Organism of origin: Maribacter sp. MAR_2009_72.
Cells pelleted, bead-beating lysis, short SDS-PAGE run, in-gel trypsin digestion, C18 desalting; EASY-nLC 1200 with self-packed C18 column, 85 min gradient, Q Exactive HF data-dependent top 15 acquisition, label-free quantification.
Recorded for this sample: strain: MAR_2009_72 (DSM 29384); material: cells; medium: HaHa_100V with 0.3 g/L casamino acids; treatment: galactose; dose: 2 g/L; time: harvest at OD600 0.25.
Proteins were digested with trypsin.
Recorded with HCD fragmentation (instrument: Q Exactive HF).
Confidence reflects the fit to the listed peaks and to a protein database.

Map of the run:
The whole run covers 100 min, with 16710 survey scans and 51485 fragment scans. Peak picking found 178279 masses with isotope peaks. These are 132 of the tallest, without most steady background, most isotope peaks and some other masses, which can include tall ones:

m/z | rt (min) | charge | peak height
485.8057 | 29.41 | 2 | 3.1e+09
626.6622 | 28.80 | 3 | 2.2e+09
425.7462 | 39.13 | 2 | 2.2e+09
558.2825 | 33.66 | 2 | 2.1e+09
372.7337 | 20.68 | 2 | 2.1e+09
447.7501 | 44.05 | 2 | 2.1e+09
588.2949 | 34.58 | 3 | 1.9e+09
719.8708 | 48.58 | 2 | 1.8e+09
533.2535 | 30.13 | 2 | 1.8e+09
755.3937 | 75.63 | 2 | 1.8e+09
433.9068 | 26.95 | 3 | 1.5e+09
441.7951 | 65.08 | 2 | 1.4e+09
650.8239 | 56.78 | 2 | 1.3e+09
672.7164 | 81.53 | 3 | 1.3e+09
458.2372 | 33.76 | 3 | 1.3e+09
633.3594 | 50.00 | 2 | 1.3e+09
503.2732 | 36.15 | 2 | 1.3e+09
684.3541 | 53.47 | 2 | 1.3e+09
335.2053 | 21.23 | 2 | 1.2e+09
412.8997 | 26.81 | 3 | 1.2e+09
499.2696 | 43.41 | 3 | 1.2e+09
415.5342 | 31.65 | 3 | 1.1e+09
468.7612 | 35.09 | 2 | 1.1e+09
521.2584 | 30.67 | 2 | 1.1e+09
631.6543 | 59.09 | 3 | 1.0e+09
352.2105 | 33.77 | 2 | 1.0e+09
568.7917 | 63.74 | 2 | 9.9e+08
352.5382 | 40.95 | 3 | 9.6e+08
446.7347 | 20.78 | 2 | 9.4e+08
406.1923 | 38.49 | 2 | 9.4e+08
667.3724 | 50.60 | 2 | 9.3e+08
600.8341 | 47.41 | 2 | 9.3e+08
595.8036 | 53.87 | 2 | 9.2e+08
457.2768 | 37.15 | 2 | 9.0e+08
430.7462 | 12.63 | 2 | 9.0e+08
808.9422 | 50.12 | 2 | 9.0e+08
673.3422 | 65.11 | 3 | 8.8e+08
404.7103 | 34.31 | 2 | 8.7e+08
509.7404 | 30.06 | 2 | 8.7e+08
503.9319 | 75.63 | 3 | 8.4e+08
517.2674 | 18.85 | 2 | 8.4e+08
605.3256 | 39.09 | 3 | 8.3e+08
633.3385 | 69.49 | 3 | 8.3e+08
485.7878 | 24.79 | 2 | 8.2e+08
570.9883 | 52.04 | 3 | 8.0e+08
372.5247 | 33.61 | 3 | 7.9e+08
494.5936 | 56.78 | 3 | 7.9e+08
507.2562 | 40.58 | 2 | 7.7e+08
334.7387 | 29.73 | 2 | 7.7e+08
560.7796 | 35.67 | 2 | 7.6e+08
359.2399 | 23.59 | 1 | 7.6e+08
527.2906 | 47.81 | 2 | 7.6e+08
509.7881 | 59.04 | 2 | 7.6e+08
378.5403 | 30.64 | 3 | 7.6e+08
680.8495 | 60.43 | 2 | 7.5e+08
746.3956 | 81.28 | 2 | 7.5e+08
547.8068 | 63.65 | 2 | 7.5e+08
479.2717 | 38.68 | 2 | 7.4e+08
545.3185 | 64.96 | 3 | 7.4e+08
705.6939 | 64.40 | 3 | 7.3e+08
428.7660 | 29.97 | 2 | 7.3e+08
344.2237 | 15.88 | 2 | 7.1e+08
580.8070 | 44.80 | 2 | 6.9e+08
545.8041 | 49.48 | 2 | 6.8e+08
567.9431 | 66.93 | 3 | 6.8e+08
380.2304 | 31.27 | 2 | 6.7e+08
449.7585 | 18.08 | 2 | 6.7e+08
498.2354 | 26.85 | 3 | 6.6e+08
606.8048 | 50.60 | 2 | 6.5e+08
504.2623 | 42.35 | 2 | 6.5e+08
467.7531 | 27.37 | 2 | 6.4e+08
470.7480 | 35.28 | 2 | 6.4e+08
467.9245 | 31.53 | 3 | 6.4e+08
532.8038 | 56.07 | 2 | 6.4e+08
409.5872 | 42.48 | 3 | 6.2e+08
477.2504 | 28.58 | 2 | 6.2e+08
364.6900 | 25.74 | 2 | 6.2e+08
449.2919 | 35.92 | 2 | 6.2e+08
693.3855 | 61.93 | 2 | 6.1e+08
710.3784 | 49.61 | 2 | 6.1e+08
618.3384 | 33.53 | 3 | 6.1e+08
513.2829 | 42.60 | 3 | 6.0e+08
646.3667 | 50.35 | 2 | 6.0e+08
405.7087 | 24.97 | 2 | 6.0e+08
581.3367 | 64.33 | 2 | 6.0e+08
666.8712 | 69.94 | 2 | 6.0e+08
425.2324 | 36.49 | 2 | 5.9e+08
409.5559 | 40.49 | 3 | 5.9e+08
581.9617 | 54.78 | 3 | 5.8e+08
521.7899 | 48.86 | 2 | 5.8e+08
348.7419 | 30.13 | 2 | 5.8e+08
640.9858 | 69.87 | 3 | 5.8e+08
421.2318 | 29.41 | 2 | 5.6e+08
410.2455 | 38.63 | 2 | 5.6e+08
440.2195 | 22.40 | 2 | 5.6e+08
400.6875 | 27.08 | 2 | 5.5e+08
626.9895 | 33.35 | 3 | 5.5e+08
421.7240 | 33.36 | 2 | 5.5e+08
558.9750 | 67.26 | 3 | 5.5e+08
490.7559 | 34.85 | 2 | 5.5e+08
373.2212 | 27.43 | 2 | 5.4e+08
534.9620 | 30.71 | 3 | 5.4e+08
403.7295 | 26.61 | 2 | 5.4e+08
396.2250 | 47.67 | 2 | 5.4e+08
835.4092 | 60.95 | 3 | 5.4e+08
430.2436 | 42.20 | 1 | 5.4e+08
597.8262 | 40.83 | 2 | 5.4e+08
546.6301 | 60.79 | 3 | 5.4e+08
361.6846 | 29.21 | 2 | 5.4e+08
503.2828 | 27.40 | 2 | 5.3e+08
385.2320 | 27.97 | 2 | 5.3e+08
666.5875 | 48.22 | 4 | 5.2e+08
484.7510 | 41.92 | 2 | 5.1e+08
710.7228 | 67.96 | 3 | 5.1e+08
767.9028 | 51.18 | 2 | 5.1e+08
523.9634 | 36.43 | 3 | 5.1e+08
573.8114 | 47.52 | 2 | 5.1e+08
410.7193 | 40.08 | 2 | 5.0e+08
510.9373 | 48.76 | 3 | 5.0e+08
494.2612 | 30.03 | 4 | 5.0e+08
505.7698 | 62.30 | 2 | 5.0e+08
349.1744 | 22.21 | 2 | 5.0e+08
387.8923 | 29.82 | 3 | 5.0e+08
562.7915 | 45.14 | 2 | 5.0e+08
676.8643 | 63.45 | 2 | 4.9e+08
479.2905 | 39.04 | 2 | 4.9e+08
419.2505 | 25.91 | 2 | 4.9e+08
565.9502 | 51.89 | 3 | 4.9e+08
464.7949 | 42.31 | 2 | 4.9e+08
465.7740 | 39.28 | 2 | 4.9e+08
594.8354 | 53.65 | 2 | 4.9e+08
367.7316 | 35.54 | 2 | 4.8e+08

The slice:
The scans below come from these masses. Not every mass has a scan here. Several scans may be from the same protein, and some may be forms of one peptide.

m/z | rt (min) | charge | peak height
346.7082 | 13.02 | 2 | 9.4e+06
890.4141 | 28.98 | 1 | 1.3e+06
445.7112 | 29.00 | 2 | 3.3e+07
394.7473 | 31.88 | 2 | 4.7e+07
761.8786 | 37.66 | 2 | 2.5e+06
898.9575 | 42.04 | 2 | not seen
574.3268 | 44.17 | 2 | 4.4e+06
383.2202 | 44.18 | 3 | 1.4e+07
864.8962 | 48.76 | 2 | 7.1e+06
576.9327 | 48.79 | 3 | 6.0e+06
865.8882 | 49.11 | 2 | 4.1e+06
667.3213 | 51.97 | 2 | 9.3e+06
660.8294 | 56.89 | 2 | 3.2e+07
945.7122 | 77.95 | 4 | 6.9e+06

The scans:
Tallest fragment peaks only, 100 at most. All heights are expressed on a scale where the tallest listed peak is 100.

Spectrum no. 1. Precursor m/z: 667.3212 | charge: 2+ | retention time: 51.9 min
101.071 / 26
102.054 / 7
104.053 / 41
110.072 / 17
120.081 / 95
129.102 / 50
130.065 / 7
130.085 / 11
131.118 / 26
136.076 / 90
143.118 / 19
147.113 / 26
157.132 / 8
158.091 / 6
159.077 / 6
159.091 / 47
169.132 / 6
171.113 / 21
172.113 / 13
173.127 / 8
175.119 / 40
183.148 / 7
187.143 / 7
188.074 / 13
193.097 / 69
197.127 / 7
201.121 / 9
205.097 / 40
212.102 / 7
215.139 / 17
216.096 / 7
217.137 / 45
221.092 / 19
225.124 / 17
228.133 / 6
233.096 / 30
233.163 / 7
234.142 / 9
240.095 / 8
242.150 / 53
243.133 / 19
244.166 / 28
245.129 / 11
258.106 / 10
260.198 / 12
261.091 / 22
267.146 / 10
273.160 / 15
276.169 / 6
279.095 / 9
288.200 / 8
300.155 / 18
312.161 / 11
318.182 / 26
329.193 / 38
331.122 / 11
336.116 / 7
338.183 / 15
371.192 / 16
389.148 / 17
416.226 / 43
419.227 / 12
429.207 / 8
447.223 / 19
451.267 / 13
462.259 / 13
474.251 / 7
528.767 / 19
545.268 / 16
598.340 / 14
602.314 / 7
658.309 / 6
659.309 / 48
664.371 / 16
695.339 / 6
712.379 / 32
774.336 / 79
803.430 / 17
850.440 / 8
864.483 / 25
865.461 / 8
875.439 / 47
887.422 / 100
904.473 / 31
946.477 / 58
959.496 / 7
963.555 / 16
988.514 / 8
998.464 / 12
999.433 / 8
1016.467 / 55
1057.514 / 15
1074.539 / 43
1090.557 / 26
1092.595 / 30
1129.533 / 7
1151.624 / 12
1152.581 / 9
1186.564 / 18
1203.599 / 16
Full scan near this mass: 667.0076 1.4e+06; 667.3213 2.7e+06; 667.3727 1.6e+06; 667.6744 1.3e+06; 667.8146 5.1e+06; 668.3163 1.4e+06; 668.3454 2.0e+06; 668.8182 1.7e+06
Interpreted peaks: 175.119 [y1 +R]; 329.193 [y3 +PG]; 416.226 [y4 +S]; 545.268 [y5 +E]; 659.309 [y6 +N]; 774.336 [y7 +D]; 887.422 [y8 +L]; 1016.467 [y9 +E]; 1186.564 [y11 +GL]; 205.097 [b2 +FG]; 318.182 [b3 +L]; 447.223 [b4 +E]; 158.091 [y1-NH3]; 998.464 [y9-H2O]; 999.433 [y9-NH3]; 419.227 [a4]; 300.155 [int(GLE)]; 102.054 [E immonium]; 120.081 [F immonium]
Best match: FGLELDNESPGR
Probability: 0.99
Source protein: a variant or close relative of Gliding motility-associated lipoprotein GldB (SAMN05192540_0364, A0A1H4JGK7, Maribacter dokdonensis)
Another precursor seems to contribute: LQEVSLGYSLPK, 2+, precursor 667.37. Ions: 147.113 [y1]; 242.150 [b2]; 244.166 [y2]; 371.192 [b3]; 664.371 [y6]; 864.483 [y8]; 963.555 [y9]; 1092.595 [y10]

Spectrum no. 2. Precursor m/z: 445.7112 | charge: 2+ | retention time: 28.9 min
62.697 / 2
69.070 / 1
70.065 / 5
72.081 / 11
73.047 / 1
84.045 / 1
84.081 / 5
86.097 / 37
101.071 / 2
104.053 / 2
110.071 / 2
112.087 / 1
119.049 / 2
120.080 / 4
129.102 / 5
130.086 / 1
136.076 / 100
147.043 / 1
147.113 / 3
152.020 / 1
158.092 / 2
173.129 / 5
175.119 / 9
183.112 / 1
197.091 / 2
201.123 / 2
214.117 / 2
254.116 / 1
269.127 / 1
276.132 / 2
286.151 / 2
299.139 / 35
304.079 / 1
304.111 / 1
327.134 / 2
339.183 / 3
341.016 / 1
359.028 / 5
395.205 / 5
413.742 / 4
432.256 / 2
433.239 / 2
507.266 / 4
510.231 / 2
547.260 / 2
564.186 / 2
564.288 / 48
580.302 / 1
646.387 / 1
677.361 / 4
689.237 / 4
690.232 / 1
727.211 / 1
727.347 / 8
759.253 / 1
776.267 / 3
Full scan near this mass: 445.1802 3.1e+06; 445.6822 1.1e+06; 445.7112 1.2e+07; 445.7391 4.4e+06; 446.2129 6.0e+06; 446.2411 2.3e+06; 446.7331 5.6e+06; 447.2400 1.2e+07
Interpreted peaks: 175.119 [y1 +R]; 507.266 [y4 +GFQ]; 564.288 [y5 +G]; 727.347 [y6 +Y]; 327.134 [b2 +YY]; 158.092 [y1-NH3]; 286.151 [y2-NH3]; 547.260 [y5-NH3]; 299.139 [a2]; 276.132 [int(FQ)]; 84.045 [Q-NH3 immonium]; 101.071 [Q immonium]; 112.087 [R-NH3 immonium]; 120.080 [F immonium]; 136.076 [Y immonium]
Best match: YYGGFQR
Probability: 0.95
Source protein: Gliding motility-associated lipoprotein GldB (SAMN05192540_0364, A0A1H4JGK7, Maribacter dokdonensis)

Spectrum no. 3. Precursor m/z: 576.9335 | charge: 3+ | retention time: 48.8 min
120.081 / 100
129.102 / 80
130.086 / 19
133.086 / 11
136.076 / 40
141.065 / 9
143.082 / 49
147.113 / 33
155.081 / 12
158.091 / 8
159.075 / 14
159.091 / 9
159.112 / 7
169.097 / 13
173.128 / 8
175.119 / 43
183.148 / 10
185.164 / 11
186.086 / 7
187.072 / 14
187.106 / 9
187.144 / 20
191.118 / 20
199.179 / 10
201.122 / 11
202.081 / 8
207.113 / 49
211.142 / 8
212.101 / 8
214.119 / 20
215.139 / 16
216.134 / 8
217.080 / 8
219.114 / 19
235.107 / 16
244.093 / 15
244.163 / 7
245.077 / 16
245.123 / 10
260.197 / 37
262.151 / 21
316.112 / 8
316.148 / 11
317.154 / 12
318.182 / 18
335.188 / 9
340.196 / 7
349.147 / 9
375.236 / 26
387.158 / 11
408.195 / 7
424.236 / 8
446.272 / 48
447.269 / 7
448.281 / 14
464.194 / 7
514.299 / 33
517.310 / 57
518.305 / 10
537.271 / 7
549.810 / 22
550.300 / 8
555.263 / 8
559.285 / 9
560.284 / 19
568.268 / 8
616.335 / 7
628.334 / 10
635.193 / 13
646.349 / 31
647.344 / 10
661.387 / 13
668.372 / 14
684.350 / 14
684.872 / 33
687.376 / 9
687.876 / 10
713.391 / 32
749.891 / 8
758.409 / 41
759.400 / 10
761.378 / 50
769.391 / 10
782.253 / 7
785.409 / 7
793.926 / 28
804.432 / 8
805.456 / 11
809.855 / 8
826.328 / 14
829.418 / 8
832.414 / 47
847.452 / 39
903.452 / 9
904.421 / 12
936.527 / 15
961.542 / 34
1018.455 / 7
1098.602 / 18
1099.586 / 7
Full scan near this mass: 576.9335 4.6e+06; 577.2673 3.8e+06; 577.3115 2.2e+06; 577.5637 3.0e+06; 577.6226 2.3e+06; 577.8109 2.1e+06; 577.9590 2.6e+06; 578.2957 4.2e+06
Interpreted peaks: 175.119 [y1 +R]; 262.151 [y2 +S]; 375.236 [y3 +I]; 446.272 [y4 +A]; 517.310 [y5 +A]; 646.349 [y6 +E]; 761.378 [y7 +D]; 832.414 [y8 +A]; 903.452 [y9 +A]; 235.107 [b2 +SF]; 349.147 [b3 +N]; 826.328 [b7]; 158.091 [y1-NH3]; 245.123 [y2-NH3]; 628.334 [y6-H2O]; 408.195 [y8-NH3²⁺]; 207.113 [a2]; 316.112 [int(ADE)]; 120.081 [F immonium]
Best match: SFNSFNEAADEAAISR
Probability: 0.99

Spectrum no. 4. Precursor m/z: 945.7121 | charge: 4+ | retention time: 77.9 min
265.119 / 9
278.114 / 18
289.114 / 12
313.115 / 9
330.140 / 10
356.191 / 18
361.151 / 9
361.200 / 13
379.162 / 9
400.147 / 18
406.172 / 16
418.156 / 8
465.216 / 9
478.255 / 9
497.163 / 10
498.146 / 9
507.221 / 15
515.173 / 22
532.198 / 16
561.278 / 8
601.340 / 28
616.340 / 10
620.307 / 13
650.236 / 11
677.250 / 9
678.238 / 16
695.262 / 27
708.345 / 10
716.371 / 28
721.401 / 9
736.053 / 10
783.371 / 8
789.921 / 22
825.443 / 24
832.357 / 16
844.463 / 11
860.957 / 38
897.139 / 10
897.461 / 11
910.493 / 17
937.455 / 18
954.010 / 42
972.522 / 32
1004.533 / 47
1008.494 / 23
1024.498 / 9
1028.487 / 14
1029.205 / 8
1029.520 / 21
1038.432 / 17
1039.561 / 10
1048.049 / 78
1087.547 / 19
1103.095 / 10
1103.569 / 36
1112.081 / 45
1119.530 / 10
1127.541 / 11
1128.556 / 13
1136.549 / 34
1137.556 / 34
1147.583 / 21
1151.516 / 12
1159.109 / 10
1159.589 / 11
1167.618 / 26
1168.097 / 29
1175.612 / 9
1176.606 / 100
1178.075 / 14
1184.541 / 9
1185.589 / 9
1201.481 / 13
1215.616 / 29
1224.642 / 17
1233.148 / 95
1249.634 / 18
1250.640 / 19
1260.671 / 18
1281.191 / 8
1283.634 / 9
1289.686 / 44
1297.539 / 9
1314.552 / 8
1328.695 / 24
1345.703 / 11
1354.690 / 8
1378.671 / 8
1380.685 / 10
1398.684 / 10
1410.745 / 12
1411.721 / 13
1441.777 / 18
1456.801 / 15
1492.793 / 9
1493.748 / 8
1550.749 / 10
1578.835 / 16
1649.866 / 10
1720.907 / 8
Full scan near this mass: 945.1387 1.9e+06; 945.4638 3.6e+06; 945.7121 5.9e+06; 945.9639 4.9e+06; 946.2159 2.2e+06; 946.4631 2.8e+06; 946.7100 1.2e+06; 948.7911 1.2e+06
Interpreted peaks: 601.340 [y5]; 716.371 [y6 +D]; 844.463 [y7 +K]; 972.522 [y8 +Q]; 1087.547 [y9 +D]; 1215.616 [y10 +Q]; 1328.695 [y11 +L]; 1441.777 [y12 +L]; 721.401 [y12²⁺]; 1578.835 [y13 +H]; 789.921 [y13²⁺]; 1649.866 [y14 +A]; 825.443 [y14²⁺]; 1720.907 [y15 +A]; 860.957 [y15²⁺]; 910.493 [y16²⁺ +V]; 954.010 [y17²⁺ +S]; 1004.533 [y18²⁺ +T]; 1048.049 [y19²⁺ +S]; 1112.081 [y20²⁺ +Q]; 1176.606 [y21²⁺ +E]; 1233.148 [y22²⁺ +L]; 1289.686 [y23²⁺ +L]; 1410.745 [y25²⁺ +NQ]; 418.156 [b4]; 532.198 [b5 +N]; 695.262 [b6 +Y]; 1201.481 [b10]; 1314.552 [b11 +L]; 478.255 [y8-NH3²⁺]; 1103.569 [y20-NH3²⁺]; 1168.097 [y21-NH3²⁺]; 1224.642 [y22-NH3²⁺]; 400.147 [b4-H2O]; 515.173 [b5-NH3]; 677.250 [b6-H2O]; 678.238 [b6-NH3]; 1297.539 [b11-NH3]; 265.119 [int(YT)]; 278.114 [int(NY)]; 330.140 [int(SQN)]; 356.191 [int(NQL)]; 361.151 [int(NYT-H2O)]; 379.162 [int(NYT)]; 406.172 [int(QNY)]; 507.221 [int(QNYT)]
Best match: SDSQNYTYNQLLEQSTSVAAHLLQDQKDLNQAR via the M+1 peak
Probability: 0.99

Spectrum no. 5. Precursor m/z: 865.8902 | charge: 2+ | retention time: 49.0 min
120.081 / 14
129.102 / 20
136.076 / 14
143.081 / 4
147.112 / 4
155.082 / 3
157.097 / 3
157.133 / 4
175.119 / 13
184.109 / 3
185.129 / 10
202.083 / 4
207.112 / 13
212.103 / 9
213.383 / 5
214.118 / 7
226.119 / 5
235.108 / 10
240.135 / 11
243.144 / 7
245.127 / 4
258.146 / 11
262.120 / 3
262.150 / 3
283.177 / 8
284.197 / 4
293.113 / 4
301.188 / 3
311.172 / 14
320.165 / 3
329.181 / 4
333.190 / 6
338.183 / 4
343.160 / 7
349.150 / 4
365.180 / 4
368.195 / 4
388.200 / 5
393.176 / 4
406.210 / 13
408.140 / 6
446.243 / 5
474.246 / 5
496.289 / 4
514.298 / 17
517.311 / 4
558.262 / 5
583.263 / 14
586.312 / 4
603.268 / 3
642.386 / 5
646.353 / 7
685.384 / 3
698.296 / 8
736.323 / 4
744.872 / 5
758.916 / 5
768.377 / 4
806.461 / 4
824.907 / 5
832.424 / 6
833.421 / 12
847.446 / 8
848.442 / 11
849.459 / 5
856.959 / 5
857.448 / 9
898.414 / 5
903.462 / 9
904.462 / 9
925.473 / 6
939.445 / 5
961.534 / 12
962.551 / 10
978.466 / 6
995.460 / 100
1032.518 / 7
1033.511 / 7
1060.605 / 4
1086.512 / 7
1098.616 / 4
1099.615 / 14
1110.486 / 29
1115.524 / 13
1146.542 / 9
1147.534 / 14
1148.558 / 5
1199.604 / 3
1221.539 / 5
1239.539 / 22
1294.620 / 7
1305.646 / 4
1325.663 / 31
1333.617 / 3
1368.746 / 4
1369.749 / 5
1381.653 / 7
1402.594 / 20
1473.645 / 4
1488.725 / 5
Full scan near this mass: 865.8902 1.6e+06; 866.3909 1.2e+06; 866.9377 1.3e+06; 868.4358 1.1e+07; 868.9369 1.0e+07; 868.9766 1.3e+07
Interpreted peaks: 175.119 [y1 +R]; 262.150 [y2 +S]; 517.311 [y5 +AAI]; 646.353 [y6 +E]; 832.424 [y8 +AD]; 903.462 [y9 +A]; 1147.534 [y11 +N(deam)E]; 235.108 [b2 +SF]; 349.150 [b3 +N]; 245.127 [y2-NH3]; 207.112 [a2]; 120.081 [F immonium]; 833.421 [y8+i]; 904.462 [y9+i]
Best match: SFNSFN(deam)EAADEAAISR via the M+1 peak
Probability: 0.65
Other contenders: SFN(deam)SFNEAADEAAISR via the M+1 peak (prob. 0.05)

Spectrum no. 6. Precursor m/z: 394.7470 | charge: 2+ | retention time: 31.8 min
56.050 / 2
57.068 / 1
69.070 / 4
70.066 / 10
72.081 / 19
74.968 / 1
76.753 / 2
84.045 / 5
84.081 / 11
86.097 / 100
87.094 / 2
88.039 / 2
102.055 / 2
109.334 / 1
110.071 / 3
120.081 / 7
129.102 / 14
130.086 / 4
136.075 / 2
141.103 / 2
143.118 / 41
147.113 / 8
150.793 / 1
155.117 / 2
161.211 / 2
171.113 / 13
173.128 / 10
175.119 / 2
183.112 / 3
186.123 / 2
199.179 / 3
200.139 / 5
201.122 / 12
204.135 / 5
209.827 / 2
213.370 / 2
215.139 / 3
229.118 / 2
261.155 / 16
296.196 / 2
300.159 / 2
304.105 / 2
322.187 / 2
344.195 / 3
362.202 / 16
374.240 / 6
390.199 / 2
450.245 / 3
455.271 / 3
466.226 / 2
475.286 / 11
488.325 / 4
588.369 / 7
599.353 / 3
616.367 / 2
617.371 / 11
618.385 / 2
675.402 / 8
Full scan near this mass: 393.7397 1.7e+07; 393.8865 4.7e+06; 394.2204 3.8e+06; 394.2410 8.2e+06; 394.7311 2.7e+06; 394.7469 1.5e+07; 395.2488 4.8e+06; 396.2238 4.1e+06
Interpreted peaks: 147.113 [y1 +K]; 204.135 [y2 +G]; 261.155 [y3 +G]; 362.202 [y4 +T]; 475.286 [y5 +I]; 588.369 [y6 +I]; 675.402 [y7 +S]; 201.122 [b2 +IS]; 129.102 [y1-H2O]; 130.086 [y1-NH3]; 186.123 [y2-H2O]; 344.195 [y4-H2O]; 183.112 [b2-H2O]; 296.196 [b3-H2O]; 173.128 [a2]; 215.139 [int(IT)]; 84.081 [K-NH3 immonium]; 86.097 [L/I immonium]
Best match: ISIITGGK
Probability: 0.99

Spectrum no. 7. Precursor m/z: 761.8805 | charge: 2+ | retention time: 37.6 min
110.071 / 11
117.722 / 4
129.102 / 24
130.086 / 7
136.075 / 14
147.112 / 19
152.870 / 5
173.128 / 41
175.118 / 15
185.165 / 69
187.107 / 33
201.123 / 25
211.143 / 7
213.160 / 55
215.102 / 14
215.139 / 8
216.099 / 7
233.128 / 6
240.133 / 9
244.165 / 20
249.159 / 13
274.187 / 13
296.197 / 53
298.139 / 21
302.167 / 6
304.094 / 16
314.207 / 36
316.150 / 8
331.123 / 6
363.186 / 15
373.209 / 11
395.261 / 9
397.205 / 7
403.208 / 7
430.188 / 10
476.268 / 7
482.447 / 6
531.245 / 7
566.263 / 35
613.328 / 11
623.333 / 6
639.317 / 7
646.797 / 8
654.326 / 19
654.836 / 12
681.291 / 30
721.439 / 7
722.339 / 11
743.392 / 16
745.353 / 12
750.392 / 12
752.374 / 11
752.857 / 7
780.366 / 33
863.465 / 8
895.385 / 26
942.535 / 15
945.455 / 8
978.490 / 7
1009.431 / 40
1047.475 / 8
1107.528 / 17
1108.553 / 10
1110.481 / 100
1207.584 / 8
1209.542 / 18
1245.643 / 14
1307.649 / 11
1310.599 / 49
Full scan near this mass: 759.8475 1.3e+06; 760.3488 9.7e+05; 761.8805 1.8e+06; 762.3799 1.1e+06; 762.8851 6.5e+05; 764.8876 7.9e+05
Interpreted peaks: 175.118 [y1 +R]; 403.208 [y3 +NN]; 566.263 [y4 +Y]; 681.291 [y5 +D]; 780.366 [y6 +V]; 895.385 [y7 +D]; 1009.431 [y8 +N]; 1110.481 [y9 +T]; 1209.542 [y10 +V]; 1310.599 [y11 +T]; 213.160 [b2 +VI]; 314.207 [b3 +T]; 743.392 [b7]; 646.797 [y11-H2O²⁺]; 296.197 [b3-H2O]; 395.261 [b4-H2O]; 185.165 [a2]; 173.128 [int(TV-CO)]; 187.107 [int(DV-CO)]; 201.123 [int(TV)]; 215.102 [int(DV)]; 215.139 [int(IT)]; 216.099 [int(TN)]; 331.123 [int(TND)]; 136.075 [Y immonium]
Best match: VITVTNDVDYNNR
Probability: 0.99
Source protein: Gliding motility-associated lipoprotein GldB (SAMN05192540_0364, A0A1H4JGK7, Maribacter dokdonensis)

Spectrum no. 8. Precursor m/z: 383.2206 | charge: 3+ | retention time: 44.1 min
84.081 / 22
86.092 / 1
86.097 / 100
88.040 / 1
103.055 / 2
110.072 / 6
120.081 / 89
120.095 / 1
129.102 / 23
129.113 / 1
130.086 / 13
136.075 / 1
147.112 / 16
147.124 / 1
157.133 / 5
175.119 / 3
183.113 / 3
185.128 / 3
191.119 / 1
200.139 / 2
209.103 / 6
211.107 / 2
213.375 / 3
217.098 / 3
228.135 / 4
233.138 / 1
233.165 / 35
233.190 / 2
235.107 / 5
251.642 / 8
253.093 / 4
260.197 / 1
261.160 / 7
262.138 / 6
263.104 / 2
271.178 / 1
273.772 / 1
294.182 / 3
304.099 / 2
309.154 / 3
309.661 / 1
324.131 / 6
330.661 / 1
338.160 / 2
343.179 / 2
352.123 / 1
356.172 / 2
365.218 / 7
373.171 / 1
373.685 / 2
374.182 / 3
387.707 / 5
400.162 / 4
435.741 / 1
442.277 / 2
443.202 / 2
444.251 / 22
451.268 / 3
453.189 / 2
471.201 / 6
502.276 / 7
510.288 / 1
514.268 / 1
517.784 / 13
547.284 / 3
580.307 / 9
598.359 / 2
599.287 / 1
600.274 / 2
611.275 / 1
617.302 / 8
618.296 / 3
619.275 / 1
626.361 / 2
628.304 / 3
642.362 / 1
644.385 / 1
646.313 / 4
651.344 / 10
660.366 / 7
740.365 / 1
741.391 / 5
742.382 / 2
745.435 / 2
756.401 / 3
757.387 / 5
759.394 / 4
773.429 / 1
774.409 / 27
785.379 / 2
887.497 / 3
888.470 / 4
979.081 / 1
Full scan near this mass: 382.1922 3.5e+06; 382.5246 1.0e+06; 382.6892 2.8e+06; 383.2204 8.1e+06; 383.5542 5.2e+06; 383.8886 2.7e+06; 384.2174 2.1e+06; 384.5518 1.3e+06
Interpreted peaks: 147.112 [y1 +K]; 262.138 [y2 +D]; 547.284 [y4 +RE]; 660.366 [y5 +L]; 774.409 [y6 +N]; 387.707 [y6²⁺]; 887.497 [y7 +L]; 444.251 [y7²⁺]; 517.784 [y8²⁺ +F]; 261.160 [b2 +LF]; 129.102 [y1-H2O]; 130.086 [y1-NH3]; 373.171 [y3-H2O]; 642.362 [y5-H2O]; 756.401 [y6-H2O]; 757.387 [y6-NH3]; 435.741 [y7-NH3²⁺]; 233.165 [a2]; 200.139 [int(LN-CO)]; 228.135 [int(LN)]; 84.081 [K-NH3 immonium]; 86.097 [L/I immonium]; 88.040 [D immonium]; 120.081 [F immonium]; 129.113 [R immonium]
Best match: LFLNLREDK
Probability: 0.99
Source protein: Peptidase M16 (CJ263_09745, A0A223V501, Maribacter cobaltidurans)

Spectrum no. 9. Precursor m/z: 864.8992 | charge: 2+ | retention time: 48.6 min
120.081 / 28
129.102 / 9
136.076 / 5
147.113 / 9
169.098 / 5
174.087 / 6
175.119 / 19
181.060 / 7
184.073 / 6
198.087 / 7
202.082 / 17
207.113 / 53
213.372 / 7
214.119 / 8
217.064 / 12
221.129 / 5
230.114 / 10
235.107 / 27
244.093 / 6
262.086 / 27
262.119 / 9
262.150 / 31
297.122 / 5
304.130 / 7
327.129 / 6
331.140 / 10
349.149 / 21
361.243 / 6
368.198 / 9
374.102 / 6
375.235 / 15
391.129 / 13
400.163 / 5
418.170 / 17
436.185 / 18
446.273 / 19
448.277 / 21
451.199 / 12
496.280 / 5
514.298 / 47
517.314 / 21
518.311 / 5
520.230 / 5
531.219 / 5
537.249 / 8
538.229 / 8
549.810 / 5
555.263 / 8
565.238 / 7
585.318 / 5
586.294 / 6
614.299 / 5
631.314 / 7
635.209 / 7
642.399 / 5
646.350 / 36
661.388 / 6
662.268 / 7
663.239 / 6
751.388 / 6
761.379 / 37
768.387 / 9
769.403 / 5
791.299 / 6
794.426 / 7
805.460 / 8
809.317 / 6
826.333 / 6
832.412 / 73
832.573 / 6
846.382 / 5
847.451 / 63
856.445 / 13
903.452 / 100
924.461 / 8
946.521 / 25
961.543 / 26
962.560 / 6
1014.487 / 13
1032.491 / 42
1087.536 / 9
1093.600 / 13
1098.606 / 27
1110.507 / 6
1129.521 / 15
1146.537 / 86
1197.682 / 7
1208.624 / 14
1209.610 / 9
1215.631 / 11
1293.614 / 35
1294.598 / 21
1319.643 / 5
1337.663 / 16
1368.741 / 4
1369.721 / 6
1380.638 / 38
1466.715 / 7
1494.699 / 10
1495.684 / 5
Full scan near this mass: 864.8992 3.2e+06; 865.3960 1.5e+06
The same neutral mass as scan 3, at another charge and at about the same time. Shared peaks include that scan's y2, y3, y4, y5, y6, y7, y8 and y9.
Interpreted peaks: 175.119 [y1 +R]; 262.150 [y2 +S]; 375.235 [y3 +I]; 446.273 [y4 +A]; 517.314 [y5 +A]; 646.350 [y6 +E]; 761.379 [y7 +D]; 832.412 [y8 +A]; 903.452 [y9 +A]; 1032.491 [y10 +E]; 1146.537 [y11 +N]; 1293.614 [y12 +F]; 1380.638 [y13 +S]; 1494.699 [y14 +N]; 235.107 [b2 +SF]; 349.149 [b3 +N]; 436.185 [b4 +S]; 826.333 [b7 +FNE]; 1014.487 [y10-H2O]; 1129.521 [y11-NH3]; 331.140 [b3-H2O]; 418.170 [b4-H2O]; 565.238 [b5-H2O]; 809.317 [b7-NH3]; 207.113 [a2]; 174.087 [int(NS-CO)]; 184.073 [int(NS-H2O)]; 202.082 [int(NS)]; 244.093 [int(NE)]; 262.119 [int(FN)]; 120.081 [F immonium]
Best match: SFNSFNEAADEAAISR
Probability: 0.99

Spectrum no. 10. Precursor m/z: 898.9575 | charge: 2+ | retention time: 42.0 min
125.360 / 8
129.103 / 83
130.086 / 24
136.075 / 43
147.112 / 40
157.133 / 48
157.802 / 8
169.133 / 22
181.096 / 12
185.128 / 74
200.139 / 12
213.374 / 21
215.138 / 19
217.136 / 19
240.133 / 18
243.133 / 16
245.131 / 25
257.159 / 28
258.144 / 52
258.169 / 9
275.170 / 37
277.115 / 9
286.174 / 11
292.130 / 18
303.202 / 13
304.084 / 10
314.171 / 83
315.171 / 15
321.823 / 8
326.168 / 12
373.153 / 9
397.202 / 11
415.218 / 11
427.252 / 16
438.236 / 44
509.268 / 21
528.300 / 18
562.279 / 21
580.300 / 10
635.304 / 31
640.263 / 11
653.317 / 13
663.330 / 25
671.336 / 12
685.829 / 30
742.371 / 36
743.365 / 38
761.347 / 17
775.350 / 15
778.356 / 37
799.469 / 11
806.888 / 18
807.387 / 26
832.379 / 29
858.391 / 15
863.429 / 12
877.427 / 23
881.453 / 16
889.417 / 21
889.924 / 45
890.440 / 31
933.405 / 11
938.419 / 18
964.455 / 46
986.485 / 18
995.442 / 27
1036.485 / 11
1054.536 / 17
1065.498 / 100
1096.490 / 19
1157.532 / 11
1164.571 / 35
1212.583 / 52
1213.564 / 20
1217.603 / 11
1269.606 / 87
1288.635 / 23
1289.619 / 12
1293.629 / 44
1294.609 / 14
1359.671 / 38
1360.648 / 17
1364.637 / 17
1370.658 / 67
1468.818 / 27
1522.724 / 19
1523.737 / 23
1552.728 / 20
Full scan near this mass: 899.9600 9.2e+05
Interpreted peaks: 147.112 [y1 +K]; 275.170 [y2 +Q]; 438.236 [y3 +Y]; 509.268 [y4 +A]; 580.300 [y5 +A]; 743.365 [y6 +Y]; 858.391 [y7 +D]; 986.485 [y8 +K]; 1212.583 [y10 +PE]; 1269.606 [y11 +G]; 635.304 [y11²⁺]; 1370.658 [y12 +T]; 685.829 [y12²⁺]; 742.371 [y13²⁺ +L]; 806.888 [y14²⁺ +E]; 863.429 [y15²⁺ +L]; 185.128 [b2 +AL]; 314.171 [b3 +E]; 427.252 [b4 +L]; 528.300 [b5 +T]; 1054.536 [b10]; 1217.603 [b11 +Y]; 1288.635 [b12 +A]; 1359.671 [b13 +A]; 1522.724 [b14 +Y]; 129.103 [y1-H2O]; 130.086 [y1-NH3]; 257.159 [y2-H2O]; 258.144 [y2-NH3]; 671.336 [b13-H2O²⁺]; 157.133 [a2]; 286.174 [a3]; 890.440 [p-NH3²⁺]; 215.138 [int(LT)]; 243.133 [int(LE)]; 292.130 [int(YQ)]; 136.075 [Y immonium]; 807.387 [y14²⁺+i]; 1523.737 [b14+i]
Best match: ALELTGPEKDYAAYQK
Probability: 0.99

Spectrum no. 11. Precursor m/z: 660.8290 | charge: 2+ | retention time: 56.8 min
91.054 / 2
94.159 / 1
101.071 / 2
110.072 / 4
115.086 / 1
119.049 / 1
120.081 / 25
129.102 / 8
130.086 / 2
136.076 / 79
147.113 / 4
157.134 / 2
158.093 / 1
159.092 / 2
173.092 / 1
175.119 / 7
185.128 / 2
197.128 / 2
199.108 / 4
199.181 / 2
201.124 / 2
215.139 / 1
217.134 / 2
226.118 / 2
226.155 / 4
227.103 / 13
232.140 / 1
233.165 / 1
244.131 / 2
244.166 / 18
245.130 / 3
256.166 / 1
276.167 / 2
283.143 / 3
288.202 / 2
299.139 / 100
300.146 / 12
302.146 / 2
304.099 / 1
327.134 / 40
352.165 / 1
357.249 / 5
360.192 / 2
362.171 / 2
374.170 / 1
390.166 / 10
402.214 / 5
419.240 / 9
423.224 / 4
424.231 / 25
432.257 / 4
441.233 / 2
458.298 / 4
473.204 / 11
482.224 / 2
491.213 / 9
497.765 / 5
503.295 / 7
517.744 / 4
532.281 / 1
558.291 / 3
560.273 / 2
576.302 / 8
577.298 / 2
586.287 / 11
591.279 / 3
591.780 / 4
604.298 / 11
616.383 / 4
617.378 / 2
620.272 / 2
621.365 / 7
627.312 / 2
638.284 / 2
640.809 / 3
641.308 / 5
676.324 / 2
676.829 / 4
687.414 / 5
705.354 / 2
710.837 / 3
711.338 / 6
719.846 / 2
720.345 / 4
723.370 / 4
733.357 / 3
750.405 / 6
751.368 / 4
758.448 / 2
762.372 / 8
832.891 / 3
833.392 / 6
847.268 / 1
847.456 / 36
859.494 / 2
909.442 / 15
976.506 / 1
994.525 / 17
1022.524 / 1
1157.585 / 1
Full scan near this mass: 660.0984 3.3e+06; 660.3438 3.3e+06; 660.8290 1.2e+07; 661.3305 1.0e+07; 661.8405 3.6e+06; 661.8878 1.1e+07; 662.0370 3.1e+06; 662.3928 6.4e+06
Interpreted peaks: none made
Best match: not identified

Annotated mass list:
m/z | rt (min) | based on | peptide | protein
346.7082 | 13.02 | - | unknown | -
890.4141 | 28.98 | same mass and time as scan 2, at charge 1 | YYGGFQR | Gliding motility-associated lipoprotein GldB (A0A1H4JGK7)
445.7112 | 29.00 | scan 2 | YYGGFQR | Gliding motility-associated lipoprotein GldB (A0A1H4JGK7)
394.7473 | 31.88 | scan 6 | ISIITGGK | -
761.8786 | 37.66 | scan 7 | VITVTNDVDYNNR | Gliding motility-associated lipoprotein GldB (A0A1H4JGK7)
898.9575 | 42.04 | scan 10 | ALELTGPEKDYAAYQK | -
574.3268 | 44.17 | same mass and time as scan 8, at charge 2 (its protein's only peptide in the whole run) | LFLNLREDK | Peptidase M16 (A0A223V501) (rests on one peptide)
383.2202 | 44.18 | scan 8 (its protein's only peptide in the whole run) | LFLNLREDK | Peptidase M16 (A0A223V501) (rests on one peptide)
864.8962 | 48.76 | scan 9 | SFNSFNEAADEAAISR | -
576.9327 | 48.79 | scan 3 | SFNSFNEAADEAAISR | -
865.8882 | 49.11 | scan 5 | SFNSFN(deam)EAADEAAISR via the M+1 peak (uncertain) | -
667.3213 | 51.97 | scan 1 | FGLELDNESPGR | a variant or close relative of Gliding motility-associated lipoprotein GldB (A0A1H4JGK7)
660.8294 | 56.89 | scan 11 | unknown | -
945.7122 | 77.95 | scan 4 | SDSQNYTYNQLLEQSTSVAAHLLQDQKDLNQAR via the M+1 peak | -

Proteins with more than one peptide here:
- Scans 1, 2 and 7: 3 peptides of Gliding motility-associated lipoprotein GldB (SAMN05192540_0364, A0A1H4JGK7, Maribacter dokdonensis) or of its close relatives.